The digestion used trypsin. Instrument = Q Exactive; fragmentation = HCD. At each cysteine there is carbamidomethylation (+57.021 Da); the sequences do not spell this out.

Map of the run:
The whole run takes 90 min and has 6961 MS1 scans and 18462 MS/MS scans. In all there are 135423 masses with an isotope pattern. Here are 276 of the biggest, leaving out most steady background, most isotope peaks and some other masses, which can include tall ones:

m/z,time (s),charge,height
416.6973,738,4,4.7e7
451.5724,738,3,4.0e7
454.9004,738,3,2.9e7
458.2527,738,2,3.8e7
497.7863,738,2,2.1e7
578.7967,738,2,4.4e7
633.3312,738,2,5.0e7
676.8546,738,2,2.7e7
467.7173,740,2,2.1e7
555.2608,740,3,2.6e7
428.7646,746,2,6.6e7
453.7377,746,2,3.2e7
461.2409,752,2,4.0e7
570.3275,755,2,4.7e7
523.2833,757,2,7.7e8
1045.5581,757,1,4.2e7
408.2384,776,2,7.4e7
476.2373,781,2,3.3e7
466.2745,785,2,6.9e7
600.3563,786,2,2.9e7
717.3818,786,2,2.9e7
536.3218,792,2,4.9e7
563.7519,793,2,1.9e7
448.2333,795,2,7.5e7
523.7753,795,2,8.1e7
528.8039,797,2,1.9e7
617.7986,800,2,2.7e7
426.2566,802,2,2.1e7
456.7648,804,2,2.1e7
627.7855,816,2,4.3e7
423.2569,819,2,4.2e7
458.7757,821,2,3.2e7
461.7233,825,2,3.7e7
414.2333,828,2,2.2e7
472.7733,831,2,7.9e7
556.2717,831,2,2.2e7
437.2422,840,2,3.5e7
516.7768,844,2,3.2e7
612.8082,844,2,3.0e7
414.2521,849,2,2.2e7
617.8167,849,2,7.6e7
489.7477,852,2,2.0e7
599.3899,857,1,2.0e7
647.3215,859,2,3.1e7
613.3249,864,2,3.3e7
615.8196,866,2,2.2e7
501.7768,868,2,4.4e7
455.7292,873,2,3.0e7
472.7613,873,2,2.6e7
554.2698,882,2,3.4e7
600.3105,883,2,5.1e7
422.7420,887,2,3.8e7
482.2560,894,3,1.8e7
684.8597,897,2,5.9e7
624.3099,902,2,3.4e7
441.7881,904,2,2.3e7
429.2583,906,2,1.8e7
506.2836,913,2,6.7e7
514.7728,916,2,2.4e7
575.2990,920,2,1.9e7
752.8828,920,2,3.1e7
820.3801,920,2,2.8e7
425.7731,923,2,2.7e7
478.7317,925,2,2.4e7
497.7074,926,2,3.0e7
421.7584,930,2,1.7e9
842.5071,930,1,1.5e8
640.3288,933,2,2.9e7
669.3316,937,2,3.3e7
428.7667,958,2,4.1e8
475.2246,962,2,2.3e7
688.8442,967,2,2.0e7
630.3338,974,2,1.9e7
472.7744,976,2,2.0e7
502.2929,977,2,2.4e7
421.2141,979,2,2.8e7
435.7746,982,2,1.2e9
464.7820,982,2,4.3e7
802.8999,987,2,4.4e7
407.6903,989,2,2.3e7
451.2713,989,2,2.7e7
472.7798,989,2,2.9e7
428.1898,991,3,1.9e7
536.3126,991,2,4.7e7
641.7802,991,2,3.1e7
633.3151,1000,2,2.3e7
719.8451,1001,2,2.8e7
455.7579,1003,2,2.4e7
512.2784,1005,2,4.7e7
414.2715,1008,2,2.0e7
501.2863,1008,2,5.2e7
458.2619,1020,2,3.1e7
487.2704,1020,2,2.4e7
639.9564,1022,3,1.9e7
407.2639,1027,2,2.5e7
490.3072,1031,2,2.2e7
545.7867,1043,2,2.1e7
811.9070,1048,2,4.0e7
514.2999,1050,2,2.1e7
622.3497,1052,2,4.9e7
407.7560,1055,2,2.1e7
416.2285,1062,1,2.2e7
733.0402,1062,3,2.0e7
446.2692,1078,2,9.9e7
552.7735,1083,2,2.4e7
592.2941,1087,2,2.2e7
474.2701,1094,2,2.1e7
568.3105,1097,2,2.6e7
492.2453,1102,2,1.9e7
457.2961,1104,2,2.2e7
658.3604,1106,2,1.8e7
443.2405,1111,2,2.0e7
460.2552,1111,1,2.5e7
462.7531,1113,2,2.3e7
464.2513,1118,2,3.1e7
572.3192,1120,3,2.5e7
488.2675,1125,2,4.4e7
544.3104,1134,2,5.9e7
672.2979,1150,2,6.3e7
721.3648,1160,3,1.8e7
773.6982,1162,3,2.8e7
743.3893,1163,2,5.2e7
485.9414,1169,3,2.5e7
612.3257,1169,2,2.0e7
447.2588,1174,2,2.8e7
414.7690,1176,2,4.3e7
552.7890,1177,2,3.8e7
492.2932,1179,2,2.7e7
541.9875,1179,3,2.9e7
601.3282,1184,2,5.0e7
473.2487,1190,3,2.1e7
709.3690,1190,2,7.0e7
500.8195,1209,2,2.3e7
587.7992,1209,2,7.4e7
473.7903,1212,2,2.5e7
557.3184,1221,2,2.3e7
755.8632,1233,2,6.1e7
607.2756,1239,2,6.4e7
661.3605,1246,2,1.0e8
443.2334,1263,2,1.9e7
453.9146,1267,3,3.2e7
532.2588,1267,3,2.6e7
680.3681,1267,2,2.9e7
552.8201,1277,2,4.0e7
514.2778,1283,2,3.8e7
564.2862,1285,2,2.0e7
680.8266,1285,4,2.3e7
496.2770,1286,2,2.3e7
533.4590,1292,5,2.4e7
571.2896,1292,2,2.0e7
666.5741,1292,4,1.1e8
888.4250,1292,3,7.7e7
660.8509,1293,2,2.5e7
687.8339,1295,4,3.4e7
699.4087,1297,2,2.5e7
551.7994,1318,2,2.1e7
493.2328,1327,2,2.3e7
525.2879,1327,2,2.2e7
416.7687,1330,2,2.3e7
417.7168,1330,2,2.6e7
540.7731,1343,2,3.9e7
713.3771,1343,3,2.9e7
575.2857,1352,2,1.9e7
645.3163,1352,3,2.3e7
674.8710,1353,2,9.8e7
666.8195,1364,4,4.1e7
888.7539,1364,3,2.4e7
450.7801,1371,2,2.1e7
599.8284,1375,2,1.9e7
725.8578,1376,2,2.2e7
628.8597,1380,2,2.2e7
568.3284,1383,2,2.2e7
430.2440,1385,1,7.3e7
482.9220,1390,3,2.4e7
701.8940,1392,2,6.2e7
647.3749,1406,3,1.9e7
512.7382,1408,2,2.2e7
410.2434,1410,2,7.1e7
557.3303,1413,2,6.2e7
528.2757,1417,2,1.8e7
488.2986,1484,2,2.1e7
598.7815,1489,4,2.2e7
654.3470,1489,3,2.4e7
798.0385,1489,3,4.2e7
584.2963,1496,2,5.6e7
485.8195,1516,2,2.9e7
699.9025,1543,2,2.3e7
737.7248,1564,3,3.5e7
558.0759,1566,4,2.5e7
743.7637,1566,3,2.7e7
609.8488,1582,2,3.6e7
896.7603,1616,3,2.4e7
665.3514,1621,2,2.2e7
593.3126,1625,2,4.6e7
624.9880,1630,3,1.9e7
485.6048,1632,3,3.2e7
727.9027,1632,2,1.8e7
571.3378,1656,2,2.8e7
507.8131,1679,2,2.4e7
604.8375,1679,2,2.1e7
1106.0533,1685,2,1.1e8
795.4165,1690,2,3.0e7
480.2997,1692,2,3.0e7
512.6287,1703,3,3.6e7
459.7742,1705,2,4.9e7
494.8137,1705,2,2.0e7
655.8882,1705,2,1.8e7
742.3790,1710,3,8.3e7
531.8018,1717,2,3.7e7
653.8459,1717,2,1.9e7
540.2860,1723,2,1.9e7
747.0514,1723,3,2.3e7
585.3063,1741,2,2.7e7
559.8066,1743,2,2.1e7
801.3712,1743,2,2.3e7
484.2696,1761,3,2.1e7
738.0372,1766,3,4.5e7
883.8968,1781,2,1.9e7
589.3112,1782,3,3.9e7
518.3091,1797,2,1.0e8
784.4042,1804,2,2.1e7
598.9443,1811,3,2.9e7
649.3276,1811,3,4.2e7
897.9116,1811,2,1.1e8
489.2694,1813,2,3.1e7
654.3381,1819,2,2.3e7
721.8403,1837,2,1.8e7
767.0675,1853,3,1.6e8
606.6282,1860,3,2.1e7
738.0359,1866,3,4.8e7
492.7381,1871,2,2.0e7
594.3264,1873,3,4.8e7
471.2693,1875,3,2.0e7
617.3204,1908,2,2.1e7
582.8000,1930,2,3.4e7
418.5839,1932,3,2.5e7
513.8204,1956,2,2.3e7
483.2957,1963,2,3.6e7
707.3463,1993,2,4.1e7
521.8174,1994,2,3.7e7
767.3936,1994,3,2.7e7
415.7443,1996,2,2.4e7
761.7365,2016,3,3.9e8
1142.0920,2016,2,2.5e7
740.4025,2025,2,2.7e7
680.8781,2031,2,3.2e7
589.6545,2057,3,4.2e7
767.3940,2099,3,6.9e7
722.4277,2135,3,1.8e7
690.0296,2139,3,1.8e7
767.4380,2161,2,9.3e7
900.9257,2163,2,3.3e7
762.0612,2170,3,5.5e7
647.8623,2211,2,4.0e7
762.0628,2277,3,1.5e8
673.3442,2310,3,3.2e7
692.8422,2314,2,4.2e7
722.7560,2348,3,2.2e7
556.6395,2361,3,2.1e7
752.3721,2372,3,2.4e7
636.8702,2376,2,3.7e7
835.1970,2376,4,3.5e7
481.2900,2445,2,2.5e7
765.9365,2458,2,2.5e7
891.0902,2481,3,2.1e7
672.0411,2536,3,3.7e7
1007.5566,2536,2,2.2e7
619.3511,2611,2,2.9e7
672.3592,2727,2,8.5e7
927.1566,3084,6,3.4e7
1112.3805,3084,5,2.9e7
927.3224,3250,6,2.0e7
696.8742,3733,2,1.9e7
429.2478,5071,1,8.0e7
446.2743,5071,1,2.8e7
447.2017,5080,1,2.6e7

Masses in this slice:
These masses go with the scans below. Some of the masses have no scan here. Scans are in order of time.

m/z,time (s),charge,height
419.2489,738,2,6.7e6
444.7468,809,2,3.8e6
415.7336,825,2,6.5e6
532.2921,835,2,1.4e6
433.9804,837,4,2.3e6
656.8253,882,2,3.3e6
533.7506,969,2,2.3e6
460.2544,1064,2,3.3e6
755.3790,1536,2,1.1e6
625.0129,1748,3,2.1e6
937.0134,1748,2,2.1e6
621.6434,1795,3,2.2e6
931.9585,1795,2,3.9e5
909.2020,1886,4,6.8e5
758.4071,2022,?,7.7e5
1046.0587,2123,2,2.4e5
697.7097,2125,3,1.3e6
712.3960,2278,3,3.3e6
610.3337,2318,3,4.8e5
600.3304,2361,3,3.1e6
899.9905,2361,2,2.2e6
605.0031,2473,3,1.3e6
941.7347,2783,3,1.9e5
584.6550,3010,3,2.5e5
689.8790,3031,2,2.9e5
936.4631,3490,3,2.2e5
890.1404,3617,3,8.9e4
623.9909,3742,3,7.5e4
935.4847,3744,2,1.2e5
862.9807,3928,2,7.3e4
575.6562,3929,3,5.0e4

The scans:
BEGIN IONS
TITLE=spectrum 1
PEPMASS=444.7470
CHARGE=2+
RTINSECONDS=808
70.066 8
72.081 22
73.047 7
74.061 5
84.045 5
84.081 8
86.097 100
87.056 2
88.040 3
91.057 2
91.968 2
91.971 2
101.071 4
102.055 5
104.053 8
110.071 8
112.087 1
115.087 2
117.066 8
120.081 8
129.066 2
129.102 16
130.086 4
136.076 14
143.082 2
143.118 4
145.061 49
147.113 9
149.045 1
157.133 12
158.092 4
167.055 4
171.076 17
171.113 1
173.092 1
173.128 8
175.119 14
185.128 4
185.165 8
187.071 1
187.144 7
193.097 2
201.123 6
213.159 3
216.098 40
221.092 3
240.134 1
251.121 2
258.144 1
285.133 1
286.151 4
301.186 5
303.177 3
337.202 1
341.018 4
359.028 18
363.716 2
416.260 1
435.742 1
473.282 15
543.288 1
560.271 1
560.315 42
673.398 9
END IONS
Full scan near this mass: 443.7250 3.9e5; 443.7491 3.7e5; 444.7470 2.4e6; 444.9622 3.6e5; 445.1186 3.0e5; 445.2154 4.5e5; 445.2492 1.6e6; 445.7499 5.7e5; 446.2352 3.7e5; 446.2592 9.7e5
Candidate: SGALSGLQR, probability 0.90
Marked peaks:
84.045: Q-NH3 immonium
86.097: L/I immonium
101.071: Q immonium
112.087: R-NH3 immonium
117.066: a2
129.066: internal GA
143.118: internal GL-CO
145.061: b2
157.133: internal AL-CO
158.092: y1-NH3
171.113: internal GL
173.128: internal LS-CO
175.119: y1
185.128: internal AL
201.123: internal LS
216.098: b3
240.134: internal LSG-H2O
258.144: internal LSG
286.151: y2-NH3
303.177: y2
337.202: y6++
363.716: y7-H2O++
416.260: y3
435.742: prec-H2O++
473.282: y4
543.288: y5-NH3
560.315: y5
673.398: y6

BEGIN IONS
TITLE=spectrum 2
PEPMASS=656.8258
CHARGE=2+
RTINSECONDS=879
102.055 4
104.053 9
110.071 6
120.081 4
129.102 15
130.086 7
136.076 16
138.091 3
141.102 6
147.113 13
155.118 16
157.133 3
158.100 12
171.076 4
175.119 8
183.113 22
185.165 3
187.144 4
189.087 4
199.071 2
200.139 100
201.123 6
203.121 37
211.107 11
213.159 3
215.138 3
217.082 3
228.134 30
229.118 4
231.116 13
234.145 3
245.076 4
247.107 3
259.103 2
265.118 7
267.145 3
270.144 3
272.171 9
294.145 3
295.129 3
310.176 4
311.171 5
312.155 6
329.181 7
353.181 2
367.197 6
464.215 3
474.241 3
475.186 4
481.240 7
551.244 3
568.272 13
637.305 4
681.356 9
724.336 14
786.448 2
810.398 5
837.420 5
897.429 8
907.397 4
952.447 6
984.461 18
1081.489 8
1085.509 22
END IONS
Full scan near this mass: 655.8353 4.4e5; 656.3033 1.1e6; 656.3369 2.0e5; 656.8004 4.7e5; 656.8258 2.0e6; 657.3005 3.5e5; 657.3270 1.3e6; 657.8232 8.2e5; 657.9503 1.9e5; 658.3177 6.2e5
Candidate: NLTSSELSNGYK, probability 0.99
Marked peaks:
102.055: E immonium
129.102: y1-H2O
130.086: y1-NH3
136.076: Y immonium
147.113: y1
171.076: internal TS-H2O
183.113: internal LS-H2O
187.144: internal LT-CO
189.087: internal TS
199.071: internal SE-H2O
200.139: a2
201.123: internal LS
211.107: b2-NH3
215.138: internal LT
217.082: internal SE
228.134: b2
259.103: internal SNG
310.176: y2
311.171: b3-H2O
312.155: b3-NH3
329.181: b3
367.197: y3
464.215: y4-NH3
481.240: y4
551.244: y5-NH3
568.272: y5
681.356: y6
810.398: y7
897.429: y8
984.461: y9
1085.509: y10

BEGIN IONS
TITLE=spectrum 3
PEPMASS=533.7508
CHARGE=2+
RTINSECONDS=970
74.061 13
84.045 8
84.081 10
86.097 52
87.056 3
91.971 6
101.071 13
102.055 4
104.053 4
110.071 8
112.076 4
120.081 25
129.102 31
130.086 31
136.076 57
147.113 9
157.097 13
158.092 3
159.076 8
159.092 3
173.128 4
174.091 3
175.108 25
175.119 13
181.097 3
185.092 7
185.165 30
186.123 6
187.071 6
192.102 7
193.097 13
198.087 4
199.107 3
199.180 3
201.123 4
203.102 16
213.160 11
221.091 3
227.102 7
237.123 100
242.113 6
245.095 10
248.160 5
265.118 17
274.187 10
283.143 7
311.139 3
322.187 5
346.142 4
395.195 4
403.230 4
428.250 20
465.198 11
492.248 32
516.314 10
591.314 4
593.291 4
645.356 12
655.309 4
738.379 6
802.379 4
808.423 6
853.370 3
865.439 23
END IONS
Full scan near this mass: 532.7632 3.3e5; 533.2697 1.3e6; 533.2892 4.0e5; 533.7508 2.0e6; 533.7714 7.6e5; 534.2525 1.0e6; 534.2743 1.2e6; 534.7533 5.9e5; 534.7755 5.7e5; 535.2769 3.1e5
Candidate: TYFYPM[Oxidation]TK, probability 0.99
Marked peaks:
74.061: a1
84.081: K-NH3 immonium
104.053: M immonium
120.081: F immonium
129.102: y1-H2O
130.086: y1-NH3
136.076: Y immonium
147.113: y1
237.123: a2
248.160: y2
265.118: b2
346.142: internal PM[Oxidation]T
395.195: y3
428.250: y4-CH4SO
492.248: y4
591.314: y5-CH4SO
655.309: y5
738.379: y6-CH4SO
802.379: y6
Looks chimeric with: TTGYELEVR (2+, m/z 534.27): y1 175.119, b2 203.102, y2 274.187, y3 403.230, y4 516.314, y5 645.356, y6 808.423, y7 865.439

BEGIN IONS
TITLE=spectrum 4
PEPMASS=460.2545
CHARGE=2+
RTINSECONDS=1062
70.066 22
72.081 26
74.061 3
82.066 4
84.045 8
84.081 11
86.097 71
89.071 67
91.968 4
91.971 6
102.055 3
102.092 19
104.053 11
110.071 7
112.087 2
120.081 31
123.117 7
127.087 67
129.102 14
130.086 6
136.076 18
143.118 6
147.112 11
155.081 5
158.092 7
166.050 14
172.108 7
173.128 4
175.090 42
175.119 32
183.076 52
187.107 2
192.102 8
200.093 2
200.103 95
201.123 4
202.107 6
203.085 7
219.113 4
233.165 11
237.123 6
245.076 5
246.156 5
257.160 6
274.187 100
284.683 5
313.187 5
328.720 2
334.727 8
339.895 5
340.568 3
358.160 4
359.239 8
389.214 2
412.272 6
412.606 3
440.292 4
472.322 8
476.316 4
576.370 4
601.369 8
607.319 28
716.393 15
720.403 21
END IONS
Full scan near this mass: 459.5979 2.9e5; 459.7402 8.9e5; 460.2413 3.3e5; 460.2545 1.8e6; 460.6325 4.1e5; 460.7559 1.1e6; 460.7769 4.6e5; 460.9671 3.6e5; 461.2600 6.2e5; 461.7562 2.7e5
Candidate: AQIFADVR, probability 0.60
Marked peaks:
72.081: V immonium
84.045: Q-NH3 immonium
86.097: L/I immonium
112.087: R-NH3 immonium
120.081: F immonium
158.092: y1-NH3
172.108: a2
175.119: y1
183.076: b2-NH3
200.103: b2
219.113: internal FA
257.160: y2-NH3
274.187: y2
313.187: b3
389.214: y3
607.319: y5
720.403: y6

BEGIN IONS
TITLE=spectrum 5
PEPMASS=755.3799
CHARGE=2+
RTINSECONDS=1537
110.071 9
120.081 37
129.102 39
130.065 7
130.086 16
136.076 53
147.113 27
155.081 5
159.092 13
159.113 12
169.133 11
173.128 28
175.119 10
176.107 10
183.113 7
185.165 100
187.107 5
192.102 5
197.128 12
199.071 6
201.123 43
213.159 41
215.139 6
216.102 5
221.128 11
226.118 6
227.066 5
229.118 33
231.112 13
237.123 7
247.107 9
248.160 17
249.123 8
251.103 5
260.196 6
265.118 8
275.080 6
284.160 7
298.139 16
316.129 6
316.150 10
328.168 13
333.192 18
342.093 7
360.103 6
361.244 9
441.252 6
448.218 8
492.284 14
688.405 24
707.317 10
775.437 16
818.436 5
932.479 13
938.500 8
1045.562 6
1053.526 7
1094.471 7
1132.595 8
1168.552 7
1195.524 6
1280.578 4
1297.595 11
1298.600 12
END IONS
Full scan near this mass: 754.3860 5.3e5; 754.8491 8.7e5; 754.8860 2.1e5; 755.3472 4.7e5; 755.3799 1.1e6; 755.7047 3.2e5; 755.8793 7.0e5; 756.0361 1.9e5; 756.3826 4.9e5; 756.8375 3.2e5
Candidate: LVEDDYSPVMITK, probability 0.99
Marked peaks:
129.102: y1-H2O
130.086: y1-NH3
136.076: Y immonium
147.113: y1
185.165: a2
213.159: b2
248.160: y2
284.160: internal SPV
328.168: internal PVM
342.093: internal EDD-H2O
360.103: internal EDD
361.244: y3
441.252: internal PVMI
492.284: y4
688.405: y6
775.437: y7
938.500: y8
1053.526: y9
1168.552: y10
1280.578: y11-NH3
1297.595: y11
1298.600: y11 M+1
Looks chimeric with: VESVNCICVDWK (2+, m/z 754.85): b2 229.118, b3 316.150, y2 333.192, y3 448.218, y5 707.317, y8 1094.471

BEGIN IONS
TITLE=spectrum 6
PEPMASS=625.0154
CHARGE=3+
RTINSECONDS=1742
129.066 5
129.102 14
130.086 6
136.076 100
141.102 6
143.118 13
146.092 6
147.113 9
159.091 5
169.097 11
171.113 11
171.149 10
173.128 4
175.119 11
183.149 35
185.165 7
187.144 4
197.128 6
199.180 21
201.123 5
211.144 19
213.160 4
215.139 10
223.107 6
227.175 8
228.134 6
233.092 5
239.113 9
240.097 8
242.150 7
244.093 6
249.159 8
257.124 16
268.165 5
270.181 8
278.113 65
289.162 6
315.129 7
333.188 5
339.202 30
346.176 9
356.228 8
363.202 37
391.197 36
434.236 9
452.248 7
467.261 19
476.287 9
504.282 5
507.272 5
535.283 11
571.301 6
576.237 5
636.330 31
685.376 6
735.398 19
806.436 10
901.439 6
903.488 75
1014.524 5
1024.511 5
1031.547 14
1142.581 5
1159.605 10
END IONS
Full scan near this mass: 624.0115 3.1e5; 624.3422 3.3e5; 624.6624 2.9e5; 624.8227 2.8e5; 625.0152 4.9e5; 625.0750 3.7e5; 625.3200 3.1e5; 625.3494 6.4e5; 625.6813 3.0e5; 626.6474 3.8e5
Candidate: GGYIIPIQQPAVTTTASR, probability 0.90
Marked peaks:
136.076: Y immonium
141.102: internal PA-CO
143.118: internal AV-CO
169.097: internal PA
171.113: internal AV
173.128: internal VT-CO
175.119: y1
183.149: internal IP-CO
199.180: internal II-CO
201.123: internal VT
211.144: internal IP
227.175: internal II
242.150: internal IQ
257.124: internal QQ
268.165: internal PAV
278.113: b3
333.188: y3
339.202: internal PIQ
363.202: a4
391.197: b4
434.236: y4
452.248: y9++
467.261: internal PIQQ
476.287: a5
504.282: b5
507.272: y10-H2O++
535.283: y5
571.301: y11-H2O++
636.330: y6
685.376: y13++
735.398: y7
806.436: y8
903.488: y9
1014.524: y10-NH3
1031.547: y10
1142.581: y11-NH3
1159.605: y11

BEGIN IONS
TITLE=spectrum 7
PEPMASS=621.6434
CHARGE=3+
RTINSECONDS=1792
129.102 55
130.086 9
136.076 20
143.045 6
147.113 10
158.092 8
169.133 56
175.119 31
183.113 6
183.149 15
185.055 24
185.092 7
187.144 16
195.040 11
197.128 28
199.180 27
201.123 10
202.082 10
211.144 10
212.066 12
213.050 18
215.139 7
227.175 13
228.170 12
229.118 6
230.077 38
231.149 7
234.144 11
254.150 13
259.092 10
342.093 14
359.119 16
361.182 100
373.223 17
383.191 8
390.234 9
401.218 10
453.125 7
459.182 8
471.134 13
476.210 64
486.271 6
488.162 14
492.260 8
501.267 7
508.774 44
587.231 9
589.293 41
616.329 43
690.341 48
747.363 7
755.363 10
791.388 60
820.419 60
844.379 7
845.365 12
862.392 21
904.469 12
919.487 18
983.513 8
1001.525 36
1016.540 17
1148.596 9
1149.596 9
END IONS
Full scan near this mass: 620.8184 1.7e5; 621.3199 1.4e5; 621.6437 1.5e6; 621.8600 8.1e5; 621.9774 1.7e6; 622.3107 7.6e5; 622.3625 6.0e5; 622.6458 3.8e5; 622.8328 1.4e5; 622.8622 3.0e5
Candidate: DNEEVKFPLTTLDGER, probability 0.99
Marked peaks:
158.092: y1-NH3
175.119: y1
183.149: internal PL-CO
187.144: internal LT-CO
197.128: internal LT-H2O
201.123: internal EV-CO
202.082: a2
211.144: internal PL
212.066: b2-H2O
213.050: b2-NH3
215.139: internal LT
228.170: internal VK
229.118: internal EV
230.077: b2
259.092: internal EE
342.093: b3-NH3
359.119: b3
361.182: y3
373.223: internal KFP
459.182: y4-NH3
471.134: b4-NH3
476.210: y4
488.162: b4
492.260: y9-H2O++
501.267: y9++
587.231: b5
589.293: y5
690.341: y6
791.388: y7
844.379: b7-H2O
845.365: b7-NH3
862.392: b7
904.469: y8
983.513: y9-H2O
1001.525: y9
1148.596: y10
1149.596: y10 M+1

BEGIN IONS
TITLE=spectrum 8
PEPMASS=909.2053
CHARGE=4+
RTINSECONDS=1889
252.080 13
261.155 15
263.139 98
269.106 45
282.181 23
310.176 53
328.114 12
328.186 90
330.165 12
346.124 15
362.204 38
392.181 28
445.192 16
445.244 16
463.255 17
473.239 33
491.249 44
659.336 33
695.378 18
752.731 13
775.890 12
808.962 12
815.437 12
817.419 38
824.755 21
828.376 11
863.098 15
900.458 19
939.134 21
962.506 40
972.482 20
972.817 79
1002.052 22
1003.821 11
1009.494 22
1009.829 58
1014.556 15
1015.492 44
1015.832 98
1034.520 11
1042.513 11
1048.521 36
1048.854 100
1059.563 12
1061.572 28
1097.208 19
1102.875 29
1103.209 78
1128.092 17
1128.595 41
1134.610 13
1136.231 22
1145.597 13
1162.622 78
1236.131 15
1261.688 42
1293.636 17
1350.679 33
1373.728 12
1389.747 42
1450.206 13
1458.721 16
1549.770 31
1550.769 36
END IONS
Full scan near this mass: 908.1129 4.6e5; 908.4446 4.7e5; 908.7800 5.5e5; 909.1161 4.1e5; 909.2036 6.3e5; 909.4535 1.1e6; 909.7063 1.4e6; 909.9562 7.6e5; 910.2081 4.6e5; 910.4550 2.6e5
Candidate: EVVYVETDLDTDHDGKSDLIQVTVFRPAETNK, probability 0.99
Marked peaks:
261.155: y2
263.139: internal VY
310.176: b3-H2O
328.114: internal ETD-H2O
328.186: b3
330.165: internal VET
346.124: internal ETD
362.204: y3
392.181: internal YVE
445.192: internal VETD
463.255: a4
473.239: b4-H2O
491.249: b4
659.336: y6
695.378: y12++
815.437: y7
900.458: y24+++
962.506: y8
972.482: y26+++
1002.052: y18++
1015.492: y27+++
1015.832: y27+++ M+1
1048.521: b9
1059.563: y19++
1061.572: y9
1102.875: y29+++
1103.209: y29+++ M+1
1128.092: y20++
1128.595: y20++ M+1
1145.597: y10-NH3
1162.622: y10
1236.131: y22++
1261.688: y11
1293.636: y23++
1389.747: y12

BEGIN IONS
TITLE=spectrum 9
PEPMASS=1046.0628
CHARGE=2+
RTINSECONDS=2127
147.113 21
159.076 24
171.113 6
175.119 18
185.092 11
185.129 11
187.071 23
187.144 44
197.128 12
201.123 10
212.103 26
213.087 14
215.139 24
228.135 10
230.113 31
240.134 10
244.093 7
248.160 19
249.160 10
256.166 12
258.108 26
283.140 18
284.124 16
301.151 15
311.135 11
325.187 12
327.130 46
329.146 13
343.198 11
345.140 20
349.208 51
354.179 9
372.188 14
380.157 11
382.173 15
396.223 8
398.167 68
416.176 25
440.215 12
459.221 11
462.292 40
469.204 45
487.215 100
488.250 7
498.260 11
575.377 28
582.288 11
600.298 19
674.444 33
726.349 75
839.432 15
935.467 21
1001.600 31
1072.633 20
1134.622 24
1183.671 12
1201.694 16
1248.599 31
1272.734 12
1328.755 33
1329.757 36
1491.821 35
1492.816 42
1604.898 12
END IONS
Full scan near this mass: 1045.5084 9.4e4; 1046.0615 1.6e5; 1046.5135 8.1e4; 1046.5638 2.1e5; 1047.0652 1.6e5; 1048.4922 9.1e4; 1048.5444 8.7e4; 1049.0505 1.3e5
Candidate: DAASAAIYGAQAGNGVVIITTK, probability 0.99
Marked peaks:
147.113: y1
159.076: a2
185.129: internal AI
187.071: b2
187.144: internal IT-CO
197.128: internal IT-H2O
215.139: internal IT
230.113: a3
248.160: y2
256.166: internal AAI
258.108: b3
301.151: internal AASA
327.130: b4-H2O
343.198: internal SAAI
345.140: b4
349.208: y3
398.167: b5-H2O
416.176: b5
459.221: a6
462.292: y4
469.204: b6-H2O
487.215: b6
575.377: y5
582.288: b7-H2O
600.298: b7
674.444: y6
1001.600: y10
1072.633: y11
1183.671: y12-NH3
1328.755: y14
1329.757: y14 M+1
1491.821: y15
1492.816: y15 M+1
1604.898: y16

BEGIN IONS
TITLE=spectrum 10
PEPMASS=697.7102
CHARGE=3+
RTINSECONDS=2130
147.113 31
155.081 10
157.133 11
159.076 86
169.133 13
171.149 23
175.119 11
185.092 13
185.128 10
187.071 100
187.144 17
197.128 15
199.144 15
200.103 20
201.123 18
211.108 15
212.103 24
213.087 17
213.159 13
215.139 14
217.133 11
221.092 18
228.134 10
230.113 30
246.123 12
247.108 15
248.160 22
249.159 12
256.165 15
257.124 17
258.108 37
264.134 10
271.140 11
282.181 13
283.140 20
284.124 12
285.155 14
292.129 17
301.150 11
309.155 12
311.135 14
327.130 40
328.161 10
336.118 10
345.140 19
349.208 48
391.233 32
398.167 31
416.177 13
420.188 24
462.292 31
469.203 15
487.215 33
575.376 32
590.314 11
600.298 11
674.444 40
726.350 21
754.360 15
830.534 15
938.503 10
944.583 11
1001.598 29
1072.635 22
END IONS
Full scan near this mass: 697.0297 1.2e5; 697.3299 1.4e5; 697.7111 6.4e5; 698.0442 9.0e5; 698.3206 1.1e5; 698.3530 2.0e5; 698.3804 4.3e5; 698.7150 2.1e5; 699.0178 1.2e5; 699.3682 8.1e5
The same neutral mass as scan 9, in a different charge state and at about the same time. Shared peaks include scan 9's y1, y2, y3, y4, y5, y6, y10 and y11.
Candidate: DAASAAIYGAQAGNGVVIITTK, probability 0.99
Marked peaks:
147.113: y1
157.133: internal AI-CO
159.076: a2
171.149: internal VV-CO
185.128: internal AI
187.071: b2
187.144: internal IT-CO
197.128: internal IT-H2O
199.144: internal VV
200.103: internal AQ
213.159: internal VI
215.139: internal IT
221.092: internal YG
230.113: a3
248.160: y2
256.165: internal AAI
257.124: internal GAQ
258.108: b3
271.140: internal AQA
292.129: internal YGA
301.150: internal AASA
327.130: b4-H2O
328.161: internal GAQA
345.140: b4
349.208: y3
398.167: b5-H2O
416.177: b5
420.188: internal YGAQ
462.292: y4
469.203: b6-H2O
487.215: b6
575.376: y5
600.298: b7
674.444: y6
830.534: y8
944.583: y9
1001.598: y10
1072.635: y11

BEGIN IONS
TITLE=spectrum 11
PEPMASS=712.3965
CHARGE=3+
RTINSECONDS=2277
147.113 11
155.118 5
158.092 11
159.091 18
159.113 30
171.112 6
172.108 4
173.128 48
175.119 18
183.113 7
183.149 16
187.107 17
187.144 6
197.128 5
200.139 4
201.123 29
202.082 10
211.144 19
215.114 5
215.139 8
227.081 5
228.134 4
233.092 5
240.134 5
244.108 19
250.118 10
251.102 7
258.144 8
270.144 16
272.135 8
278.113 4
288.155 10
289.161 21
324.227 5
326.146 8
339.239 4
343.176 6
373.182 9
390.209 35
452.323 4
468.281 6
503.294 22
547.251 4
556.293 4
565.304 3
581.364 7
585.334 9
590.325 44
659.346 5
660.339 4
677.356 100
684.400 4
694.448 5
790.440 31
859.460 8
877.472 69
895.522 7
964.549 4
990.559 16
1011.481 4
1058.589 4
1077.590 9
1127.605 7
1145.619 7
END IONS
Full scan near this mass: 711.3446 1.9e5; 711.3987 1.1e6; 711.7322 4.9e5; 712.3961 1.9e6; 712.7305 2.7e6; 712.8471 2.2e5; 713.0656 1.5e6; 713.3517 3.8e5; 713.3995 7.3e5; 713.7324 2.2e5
Candidate: IPLKELSNYSISLSSLTGGR, probability 0.99
Marked peaks:
158.092: y1-NH3
173.128: internal LS-CO
175.119: y1
183.113: internal LS-H2O
183.149: a2
187.144: internal LT-CO
197.128: internal LT-H2O
201.123: internal LS
202.082: internal SN
211.144: b2
215.114: y2-NH3
215.139: internal LT
233.092: internal YS-H2O
240.134: internal KE-H2O
250.118: internal NY-CO
251.102: internal YS
258.144: internal KE
270.144: internal SIS-H2O
272.135: y3-NH3
278.113: internal NY
288.155: internal SIS
289.161: y3
324.227: b3
339.239: internal PLK
373.182: y4-NH3
390.209: y4
452.323: b4
468.281: internal PLKE
503.294: y5
581.364: b5
590.325: y6
659.346: y7-H2O
677.356: y7
694.448: b6
790.440: y8
859.460: y9-H2O
877.472: y9
895.522: b8
990.559: y10
1058.589: b9
1077.590: y11
1127.605: b10-H2O
1145.619: b10

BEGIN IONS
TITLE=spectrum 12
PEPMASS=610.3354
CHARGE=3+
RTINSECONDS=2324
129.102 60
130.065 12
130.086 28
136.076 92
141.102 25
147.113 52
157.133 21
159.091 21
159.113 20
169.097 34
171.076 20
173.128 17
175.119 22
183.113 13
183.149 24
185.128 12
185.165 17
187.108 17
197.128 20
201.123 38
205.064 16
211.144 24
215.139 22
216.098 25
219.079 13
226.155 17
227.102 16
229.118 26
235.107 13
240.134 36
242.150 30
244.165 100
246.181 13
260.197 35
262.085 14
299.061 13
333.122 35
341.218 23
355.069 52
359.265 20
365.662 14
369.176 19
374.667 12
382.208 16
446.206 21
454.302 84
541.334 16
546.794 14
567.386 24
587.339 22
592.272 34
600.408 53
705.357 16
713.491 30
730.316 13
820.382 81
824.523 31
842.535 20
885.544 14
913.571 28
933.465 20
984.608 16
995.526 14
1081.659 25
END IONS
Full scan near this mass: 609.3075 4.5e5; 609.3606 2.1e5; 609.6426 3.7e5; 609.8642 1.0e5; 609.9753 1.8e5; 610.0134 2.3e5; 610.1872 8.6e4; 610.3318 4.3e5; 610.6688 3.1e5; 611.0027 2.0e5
Candidate: no reliable match

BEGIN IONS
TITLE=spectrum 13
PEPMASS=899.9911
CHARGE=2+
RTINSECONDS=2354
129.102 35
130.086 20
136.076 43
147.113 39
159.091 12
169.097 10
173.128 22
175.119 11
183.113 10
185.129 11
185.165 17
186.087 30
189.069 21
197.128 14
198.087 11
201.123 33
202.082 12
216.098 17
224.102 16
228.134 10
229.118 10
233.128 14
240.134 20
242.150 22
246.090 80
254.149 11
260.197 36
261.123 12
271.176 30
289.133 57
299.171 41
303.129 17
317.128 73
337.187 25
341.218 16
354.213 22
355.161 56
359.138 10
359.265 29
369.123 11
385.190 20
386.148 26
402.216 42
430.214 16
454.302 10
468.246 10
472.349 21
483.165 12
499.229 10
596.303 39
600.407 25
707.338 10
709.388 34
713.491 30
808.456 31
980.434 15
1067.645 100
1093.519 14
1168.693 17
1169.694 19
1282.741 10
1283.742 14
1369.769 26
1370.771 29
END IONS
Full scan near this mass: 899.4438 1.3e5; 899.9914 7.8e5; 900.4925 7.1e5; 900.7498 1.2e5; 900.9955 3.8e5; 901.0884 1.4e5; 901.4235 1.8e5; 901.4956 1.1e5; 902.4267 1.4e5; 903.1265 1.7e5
Candidate: MGGALSNTPAADLGAIVIK, probability 0.99
Marked peaks:
129.102: y1-H2O
130.086: y1-NH3
147.113: y1
186.087: internal GGA
189.069: b2
240.134: internal PAA
242.150: internal GAL
246.090: b3
260.197: y2
289.133: a4
299.171: internal GGAL
303.129: internal SNT
317.128: b4
341.218: internal GAIV
355.161: internal PAAD
359.265: y3
402.216: a5
430.214: b5
468.246: internal PAADL
472.349: y4
499.229: b6-H2O
600.407: y6
713.491: y7
1067.645: y11
1168.693: y12
1169.694: y12 M+1
1282.741: y13
1283.742: y13 M+1
1369.769: y14
1370.771: y14 M+1

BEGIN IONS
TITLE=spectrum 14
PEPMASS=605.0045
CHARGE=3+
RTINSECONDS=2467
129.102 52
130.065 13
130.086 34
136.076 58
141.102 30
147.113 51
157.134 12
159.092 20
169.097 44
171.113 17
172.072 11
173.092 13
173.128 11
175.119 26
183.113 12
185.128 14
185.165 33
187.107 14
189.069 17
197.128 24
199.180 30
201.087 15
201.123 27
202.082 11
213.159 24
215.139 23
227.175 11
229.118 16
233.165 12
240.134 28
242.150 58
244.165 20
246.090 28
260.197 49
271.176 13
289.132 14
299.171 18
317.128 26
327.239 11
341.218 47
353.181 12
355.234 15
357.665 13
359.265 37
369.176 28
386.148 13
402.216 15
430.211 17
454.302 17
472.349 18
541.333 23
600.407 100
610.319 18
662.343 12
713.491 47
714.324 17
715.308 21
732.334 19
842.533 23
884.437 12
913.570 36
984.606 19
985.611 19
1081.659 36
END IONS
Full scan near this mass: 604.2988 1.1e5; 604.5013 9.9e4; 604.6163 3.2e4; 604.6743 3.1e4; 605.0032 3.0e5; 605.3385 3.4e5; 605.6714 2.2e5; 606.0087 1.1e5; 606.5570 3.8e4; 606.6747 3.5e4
Candidate: no peptide assigned

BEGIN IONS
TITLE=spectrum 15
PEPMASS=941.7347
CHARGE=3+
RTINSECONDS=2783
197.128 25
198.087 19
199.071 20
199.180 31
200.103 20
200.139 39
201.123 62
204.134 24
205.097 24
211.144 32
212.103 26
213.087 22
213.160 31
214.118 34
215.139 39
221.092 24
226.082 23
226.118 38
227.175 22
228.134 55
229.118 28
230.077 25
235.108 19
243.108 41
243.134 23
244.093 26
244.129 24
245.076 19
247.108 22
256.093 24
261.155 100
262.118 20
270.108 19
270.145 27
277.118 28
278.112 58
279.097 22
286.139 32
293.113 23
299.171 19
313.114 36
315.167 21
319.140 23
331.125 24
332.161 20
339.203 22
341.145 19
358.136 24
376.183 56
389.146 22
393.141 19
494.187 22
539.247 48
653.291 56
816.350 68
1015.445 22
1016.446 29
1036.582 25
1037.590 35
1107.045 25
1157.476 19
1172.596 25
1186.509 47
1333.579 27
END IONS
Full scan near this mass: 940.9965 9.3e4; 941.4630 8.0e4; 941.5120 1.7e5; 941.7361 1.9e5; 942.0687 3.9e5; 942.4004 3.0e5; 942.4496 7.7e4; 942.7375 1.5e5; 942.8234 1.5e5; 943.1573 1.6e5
Candidate: DASGYESAYNVEGFFGNAQYNYDNK, probability 0.90
Marked peaks:
243.108: internal GNA
244.129: y2-NH3
256.093: b3-H2O
261.155: y2
286.139: internal VEG
313.114: b4-H2O
319.140: internal FGN
331.125: b4
376.183: y3
393.141: internal NYD
494.187: b5
539.247: y4
653.291: y5
816.350: y6
1015.445: y8
1157.476: b11
1186.509: y10
1333.579: y11

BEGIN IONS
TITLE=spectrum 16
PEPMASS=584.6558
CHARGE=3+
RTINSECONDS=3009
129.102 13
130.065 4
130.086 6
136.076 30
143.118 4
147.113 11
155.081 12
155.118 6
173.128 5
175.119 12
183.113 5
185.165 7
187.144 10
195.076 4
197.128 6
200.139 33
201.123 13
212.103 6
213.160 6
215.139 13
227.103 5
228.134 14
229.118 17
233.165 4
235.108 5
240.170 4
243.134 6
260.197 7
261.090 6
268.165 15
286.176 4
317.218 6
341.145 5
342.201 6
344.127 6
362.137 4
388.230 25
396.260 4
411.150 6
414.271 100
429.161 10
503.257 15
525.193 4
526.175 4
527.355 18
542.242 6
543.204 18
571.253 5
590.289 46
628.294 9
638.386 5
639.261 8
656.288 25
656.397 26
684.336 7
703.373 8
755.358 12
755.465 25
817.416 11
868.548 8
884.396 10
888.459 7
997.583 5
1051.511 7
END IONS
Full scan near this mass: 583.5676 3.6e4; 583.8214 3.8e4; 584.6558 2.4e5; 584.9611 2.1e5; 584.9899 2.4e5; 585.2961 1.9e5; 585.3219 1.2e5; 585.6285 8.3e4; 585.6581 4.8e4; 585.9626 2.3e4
Candidate: NPESDLVEIVEIPGLK, probability 0.99
Marked peaks:
129.102: y1-H2O
130.086: y1-NH3
147.113: y1
155.081: internal PG
185.165: internal LV-CO
195.076: b2-NH3
201.123: internal DL-CO
212.103: b2
213.160: internal LV
215.139: internal EI-CO
227.103: internal PE
229.118: internal DL
243.134: internal EI
260.197: y2
268.165: internal IPG
317.218: y3
341.145: b3
342.201: internal LVE
396.260: y4-H2O
411.150: b4-NH3
414.271: y4
429.161: internal PESD
525.193: b5-H2O
526.175: b5-NH3
527.355: y5
542.242: internal PESDL
543.204: b5
628.294: a6
638.386: y6-H2O
639.261: b6-NH3
656.288: b6
656.397: y6
755.358: b7
755.465: y7
868.548: y8
884.396: b8
997.583: y9

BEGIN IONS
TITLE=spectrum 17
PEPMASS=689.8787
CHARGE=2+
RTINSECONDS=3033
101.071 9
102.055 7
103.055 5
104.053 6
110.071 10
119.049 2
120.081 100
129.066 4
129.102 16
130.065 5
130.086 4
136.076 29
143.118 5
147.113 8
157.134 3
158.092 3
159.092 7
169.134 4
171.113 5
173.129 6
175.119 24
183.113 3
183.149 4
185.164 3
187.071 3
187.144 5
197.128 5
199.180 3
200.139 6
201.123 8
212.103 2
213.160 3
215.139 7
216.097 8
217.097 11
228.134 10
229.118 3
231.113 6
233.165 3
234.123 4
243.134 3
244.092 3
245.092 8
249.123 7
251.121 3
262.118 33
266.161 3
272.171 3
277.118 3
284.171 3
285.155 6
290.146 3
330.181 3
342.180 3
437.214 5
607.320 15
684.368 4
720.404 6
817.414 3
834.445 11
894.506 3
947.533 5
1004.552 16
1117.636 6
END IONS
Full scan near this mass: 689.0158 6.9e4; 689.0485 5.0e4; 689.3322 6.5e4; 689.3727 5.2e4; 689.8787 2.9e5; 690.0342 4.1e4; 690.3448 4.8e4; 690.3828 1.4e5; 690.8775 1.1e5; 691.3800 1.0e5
Candidate: FNLGLNIGLFDR, probability 0.99
Marked peaks:
120.081: F immonium
143.118: internal LG-CO
158.092: y1-NH3
171.113: internal LG
175.119: y1
200.139: internal NL-CO
228.134: internal NL
234.123: a2
245.092: b2-NH3
262.118: b2
285.155: internal NLG
290.146: y2
437.214: y3
607.320: y5
720.404: y6
817.414: y7-NH3
834.445: y7
947.533: y8
1004.552: y9
1117.636: y10

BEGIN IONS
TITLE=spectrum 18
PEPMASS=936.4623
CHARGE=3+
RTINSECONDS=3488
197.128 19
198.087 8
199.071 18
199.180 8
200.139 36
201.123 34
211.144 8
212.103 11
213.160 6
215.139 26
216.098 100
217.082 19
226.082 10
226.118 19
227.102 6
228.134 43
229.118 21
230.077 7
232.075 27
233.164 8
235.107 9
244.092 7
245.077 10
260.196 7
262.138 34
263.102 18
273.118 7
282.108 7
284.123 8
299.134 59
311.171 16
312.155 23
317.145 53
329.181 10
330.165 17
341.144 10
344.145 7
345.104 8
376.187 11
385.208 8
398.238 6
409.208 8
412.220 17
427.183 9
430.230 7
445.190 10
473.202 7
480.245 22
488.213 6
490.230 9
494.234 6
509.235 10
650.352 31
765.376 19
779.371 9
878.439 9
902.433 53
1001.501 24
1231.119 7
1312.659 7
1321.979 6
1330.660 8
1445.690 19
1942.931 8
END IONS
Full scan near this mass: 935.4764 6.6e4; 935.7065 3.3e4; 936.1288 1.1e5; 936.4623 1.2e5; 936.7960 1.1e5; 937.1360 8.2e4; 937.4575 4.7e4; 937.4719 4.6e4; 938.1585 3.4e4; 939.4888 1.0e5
Candidate: TNTLNLFDLDTIDESIVHDGIAFDK at M+1, probability 0.60; TNTLN[Deamidated]LFDLDTIDESIVHDGIAFDK, probability 0.35
Marked peaks (first sequence):
197.128: internal TL-H2O
198.087: b2-H2O
199.071: b2-NH3
200.139: internal LN-CO
201.123: internal SI
213.160: internal IV
215.139: internal TL
216.098: b2
217.082: internal DT
228.134: internal LN
229.118: internal DL
235.107: internal FD-CO
245.077: internal DE
262.138: y2
263.102: internal FD
299.134: b3-H2O
311.171: internal NTL-H2O
312.155: internal LDT-H2O
317.145: b3
329.181: internal NTL
330.165: internal LDT
344.145: internal DLD
376.187: internal LFD
409.208: y3
412.220: b4-H2O
430.230: b4
445.190: internal DLDT
480.245: y4
490.230: internal NLFD
650.352: y6
765.376: y7
902.433: y8
1001.501: y9
1312.659: y12-H2O
1330.660: y12
1445.690: y13

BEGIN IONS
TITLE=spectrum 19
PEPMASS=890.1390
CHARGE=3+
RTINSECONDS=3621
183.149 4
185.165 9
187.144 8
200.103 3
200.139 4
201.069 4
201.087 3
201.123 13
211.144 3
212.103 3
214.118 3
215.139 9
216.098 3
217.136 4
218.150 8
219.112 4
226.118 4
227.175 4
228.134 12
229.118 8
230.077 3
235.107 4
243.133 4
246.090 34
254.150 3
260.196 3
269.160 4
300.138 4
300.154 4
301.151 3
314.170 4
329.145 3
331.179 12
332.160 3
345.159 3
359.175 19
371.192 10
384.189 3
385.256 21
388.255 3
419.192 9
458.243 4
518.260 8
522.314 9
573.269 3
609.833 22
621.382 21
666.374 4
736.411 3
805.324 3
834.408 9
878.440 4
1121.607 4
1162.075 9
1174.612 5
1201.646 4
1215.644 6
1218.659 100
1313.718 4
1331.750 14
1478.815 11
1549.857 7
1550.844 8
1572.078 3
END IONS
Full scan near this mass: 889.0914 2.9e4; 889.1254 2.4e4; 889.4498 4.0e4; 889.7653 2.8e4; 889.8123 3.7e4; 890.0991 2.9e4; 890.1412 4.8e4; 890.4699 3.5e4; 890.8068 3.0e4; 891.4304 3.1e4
Candidate: GGMIVDVFGIEAFLPGSQIDVHPIR at M+1, probability 0.99
Marked peaks:
183.149: internal LP-CO
201.087: internal EA
201.123: internal ID-CO
211.144: internal LP
215.139: internal IE-CO
216.098: internal SQ
219.112: internal AF
229.118: internal ID
243.133: internal IE
246.090: b3
300.154: internal GIE
314.170: internal VDV
331.179: a4
359.175: b4
371.192: internal GIEA
385.256: y3
419.192: internal DVFG
458.243: b5
522.314: y4
573.269: b6
609.833: y11++
621.382: y5
666.374: y12++
736.411: y6
1121.607: y10
1201.646: y11-NH3
1218.659: y11
1313.718: y12-H2O
1331.750: y12
1478.815: y13
1549.857: y14

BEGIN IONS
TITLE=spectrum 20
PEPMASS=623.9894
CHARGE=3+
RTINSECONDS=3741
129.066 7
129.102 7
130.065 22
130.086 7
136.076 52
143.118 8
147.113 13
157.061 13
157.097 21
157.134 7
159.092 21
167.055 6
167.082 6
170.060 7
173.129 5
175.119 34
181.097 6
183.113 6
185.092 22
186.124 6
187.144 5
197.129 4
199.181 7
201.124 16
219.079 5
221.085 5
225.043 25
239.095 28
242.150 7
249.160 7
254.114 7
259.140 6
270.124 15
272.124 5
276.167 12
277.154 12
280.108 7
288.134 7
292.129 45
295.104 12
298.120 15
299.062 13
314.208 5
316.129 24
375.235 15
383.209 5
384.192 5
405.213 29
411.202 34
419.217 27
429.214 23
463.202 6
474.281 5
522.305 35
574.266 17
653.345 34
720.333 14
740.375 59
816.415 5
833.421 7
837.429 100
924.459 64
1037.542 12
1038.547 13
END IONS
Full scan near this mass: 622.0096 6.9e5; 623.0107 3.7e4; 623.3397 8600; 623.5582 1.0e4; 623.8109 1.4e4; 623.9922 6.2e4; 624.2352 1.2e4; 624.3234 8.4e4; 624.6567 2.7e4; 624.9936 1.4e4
Candidate: EWLYQLLSPSMFVTR, probability 0.99
Marked peaks:
136.076: Y immonium
157.097: internal SP-CO
159.092: W immonium
167.082: internal SP-H2O
173.129: internal LS-CO
175.119: y1
183.113: internal LS-H2O
185.092: internal SP
201.124: internal LS
219.079: internal SM
242.150: internal QL
249.160: internal LY-CO
254.114: internal SPS-H2O
259.140: y2-NH3
272.124: internal SPS
276.167: y2
277.154: internal LY
288.134: a2
292.129: internal YQ
298.120: b2-H2O
314.208: internal LLS
316.129: b2
375.235: y3
405.213: internal LYQ
411.202: b3-H2O
419.217: y7++
429.214: b3
463.202: internal PSMF
522.305: y4
574.266: b4-H2O
653.345: y5
720.333: b5
740.375: y6
833.421: b6
837.429: y7
924.459: y8
1037.542: y9
1038.547: y9 M+1

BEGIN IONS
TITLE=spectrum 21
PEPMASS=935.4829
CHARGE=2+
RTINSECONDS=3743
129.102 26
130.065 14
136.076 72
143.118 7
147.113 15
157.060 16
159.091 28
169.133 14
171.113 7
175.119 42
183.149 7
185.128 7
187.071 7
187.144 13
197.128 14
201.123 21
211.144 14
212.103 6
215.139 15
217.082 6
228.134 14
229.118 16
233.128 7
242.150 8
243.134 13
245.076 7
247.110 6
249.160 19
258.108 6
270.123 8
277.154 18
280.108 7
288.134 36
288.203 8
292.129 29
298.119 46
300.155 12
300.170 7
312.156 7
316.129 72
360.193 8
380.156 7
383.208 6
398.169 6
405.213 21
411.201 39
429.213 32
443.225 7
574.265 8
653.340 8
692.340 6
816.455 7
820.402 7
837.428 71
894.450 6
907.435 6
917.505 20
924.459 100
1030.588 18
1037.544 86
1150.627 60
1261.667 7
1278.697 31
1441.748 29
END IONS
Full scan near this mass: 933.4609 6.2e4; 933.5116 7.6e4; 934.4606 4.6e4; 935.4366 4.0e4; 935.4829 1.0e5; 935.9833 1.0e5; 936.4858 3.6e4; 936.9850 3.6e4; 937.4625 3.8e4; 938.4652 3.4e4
The same neutral mass as scan 20, in a different charge state and at about the same time. The peaks in common include scan 20's b2, b3, y1, y5, y7, y8 and y9.
Candidate: EWLYQLLSPSMFVTR, probability 0.99
Marked peaks:
136.076: Y immonium
159.091: W immonium
175.119: y1
201.123: internal LS
242.150: internal QL
249.160: internal LY-CO
277.154: internal LY
288.134: a2
292.129: internal YQ
298.119: b2-H2O
300.170: internal WL
316.129: b2
405.213: internal LYQ
411.201: b3-H2O
429.213: b3
574.265: b4-H2O
653.340: y5
820.402: y7-NH3
837.428: y7
907.435: y8-NH3
924.459: y8
1037.544: y9
1150.627: y10
1261.667: y11-NH3
1278.697: y11
1441.748: y12

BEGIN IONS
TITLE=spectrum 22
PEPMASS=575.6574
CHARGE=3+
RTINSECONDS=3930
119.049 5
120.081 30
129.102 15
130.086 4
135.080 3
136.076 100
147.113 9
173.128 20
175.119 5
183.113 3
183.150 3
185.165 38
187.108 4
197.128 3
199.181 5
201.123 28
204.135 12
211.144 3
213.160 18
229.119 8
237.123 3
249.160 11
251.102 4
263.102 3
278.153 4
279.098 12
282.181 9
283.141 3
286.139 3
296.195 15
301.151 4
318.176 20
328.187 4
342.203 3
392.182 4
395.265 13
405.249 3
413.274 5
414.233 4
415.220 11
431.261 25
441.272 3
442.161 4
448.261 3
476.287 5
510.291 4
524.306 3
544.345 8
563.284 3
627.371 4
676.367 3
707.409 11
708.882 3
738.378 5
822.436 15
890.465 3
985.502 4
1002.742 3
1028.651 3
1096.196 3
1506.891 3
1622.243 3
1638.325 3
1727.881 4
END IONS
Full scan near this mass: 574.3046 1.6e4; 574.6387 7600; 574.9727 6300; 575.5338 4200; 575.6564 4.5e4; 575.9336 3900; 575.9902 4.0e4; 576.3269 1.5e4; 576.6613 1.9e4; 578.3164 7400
Candidate: LVTVVDIYDYILNGK, probability 0.99
Marked peaks:
129.102: y1-H2O
130.086: y1-NH3
136.076: Y immonium
147.113: y1
173.128: internal VT-CO
183.113: internal VT-H2O
185.165: a2
187.108: y2-NH3
201.123: internal VT
204.135: y2
213.160: b2
229.119: internal DI
251.102: internal YD-CO
279.098: internal YD
296.195: b3-H2O
301.151: y3-NH3
318.176: y3
328.187: internal VDI
392.182: internal DIY
395.265: b4-H2O
413.274: b4
414.233: y4-NH3
415.220: internal TVVD
431.261: y4
442.161: internal YDY
544.345: y5
627.371: b6
707.409: y6
822.436: y7
985.502: y8

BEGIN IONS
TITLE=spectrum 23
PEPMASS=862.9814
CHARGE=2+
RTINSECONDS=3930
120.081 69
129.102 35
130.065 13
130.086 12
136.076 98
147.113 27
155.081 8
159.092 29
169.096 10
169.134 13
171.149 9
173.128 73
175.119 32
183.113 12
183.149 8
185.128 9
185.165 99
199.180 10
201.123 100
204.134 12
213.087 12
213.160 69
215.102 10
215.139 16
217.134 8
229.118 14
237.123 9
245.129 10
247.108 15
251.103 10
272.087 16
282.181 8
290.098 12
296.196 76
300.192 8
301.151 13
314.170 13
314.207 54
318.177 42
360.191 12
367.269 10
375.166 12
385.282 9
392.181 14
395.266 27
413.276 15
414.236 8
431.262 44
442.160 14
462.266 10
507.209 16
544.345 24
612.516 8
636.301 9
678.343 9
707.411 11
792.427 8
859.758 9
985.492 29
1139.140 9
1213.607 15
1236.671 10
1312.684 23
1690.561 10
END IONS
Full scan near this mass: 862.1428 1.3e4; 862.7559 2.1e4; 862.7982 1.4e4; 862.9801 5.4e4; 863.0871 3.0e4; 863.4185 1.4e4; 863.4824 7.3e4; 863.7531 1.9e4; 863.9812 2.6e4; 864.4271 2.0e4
The same neutral mass as scan 22, at another charge and at about the same time. The peaks in common include scan 22's b4, y1, y2, y3, y4, y5, y6 and y8.
Candidate: LVTVVDIYDYILNGK, probability 0.99
Marked peaks:
129.102: y1-H2O
130.086: y1-NH3
136.076: Y immonium
147.113: y1
173.128: internal VT-CO
183.113: internal VT-H2O
185.165: a2
201.123: internal VT
204.134: y2
213.160: b2
215.102: internal VD
229.118: internal DI
282.181: internal VTV-H2O
296.196: b3-H2O
300.192: internal VTV
301.151: y3-NH3
314.170: internal VVD
314.207: b3
318.177: y3
385.282: a4
392.181: internal DIY
395.266: b4-H2O
413.276: b4
414.236: y4-NH3
431.262: y4
442.160: internal YDY
507.209: internal DIYD
544.345: y5
707.411: y6
985.492: y8
1213.607: y10
1312.684: y11

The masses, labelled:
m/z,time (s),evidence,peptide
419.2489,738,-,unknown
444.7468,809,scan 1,SGALSGLQR
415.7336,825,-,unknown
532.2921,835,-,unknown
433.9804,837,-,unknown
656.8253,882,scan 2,NLTSSELSNGYK
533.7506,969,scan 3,TYFYPM[Oxidation]TK
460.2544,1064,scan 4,AQIFADVR (uncertain)
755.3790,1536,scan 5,LVEDDYSPVMITK
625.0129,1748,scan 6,GGYIIPIQQPAVTTTASR
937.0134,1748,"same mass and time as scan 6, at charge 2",GGYIIPIQQPAVTTTASR
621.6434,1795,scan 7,DNEEVKFPLTTLDGER
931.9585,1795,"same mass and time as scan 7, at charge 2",DNEEVKFPLTTLDGER
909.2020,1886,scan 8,EVVYVETDLDTDHDGKSDLIQVTVFRPAETNK
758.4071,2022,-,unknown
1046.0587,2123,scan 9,DAASAAIYGAQAGNGVVIITTK
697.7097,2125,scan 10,DAASAAIYGAQAGNGVVIITTK
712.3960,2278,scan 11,IPLKELSNYSISLSSLTGGR
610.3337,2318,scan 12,unknown
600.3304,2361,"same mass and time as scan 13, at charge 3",MGGALSNTPAADLGAIVIK
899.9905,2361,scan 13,MGGALSNTPAADLGAIVIK
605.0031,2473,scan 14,unknown
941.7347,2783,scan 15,DASGYESAYNVEGFFGNAQYNYDNK
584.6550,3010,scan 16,NPESDLVEIVEIPGLK
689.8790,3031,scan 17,FNLGLNIGLFDR
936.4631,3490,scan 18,TNTLNLFDLDTIDESIVHDGIAFDK at M+1 (uncertain)
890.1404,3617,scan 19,GGMIVDVFGIEAFLPGSQIDVHPIR at M+1
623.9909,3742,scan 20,EWLYQLLSPSMFVTR
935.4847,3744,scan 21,EWLYQLLSPSMFVTR
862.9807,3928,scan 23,LVTVVDIYDYILNGK
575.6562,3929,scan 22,LVTVVDIYDYILNGK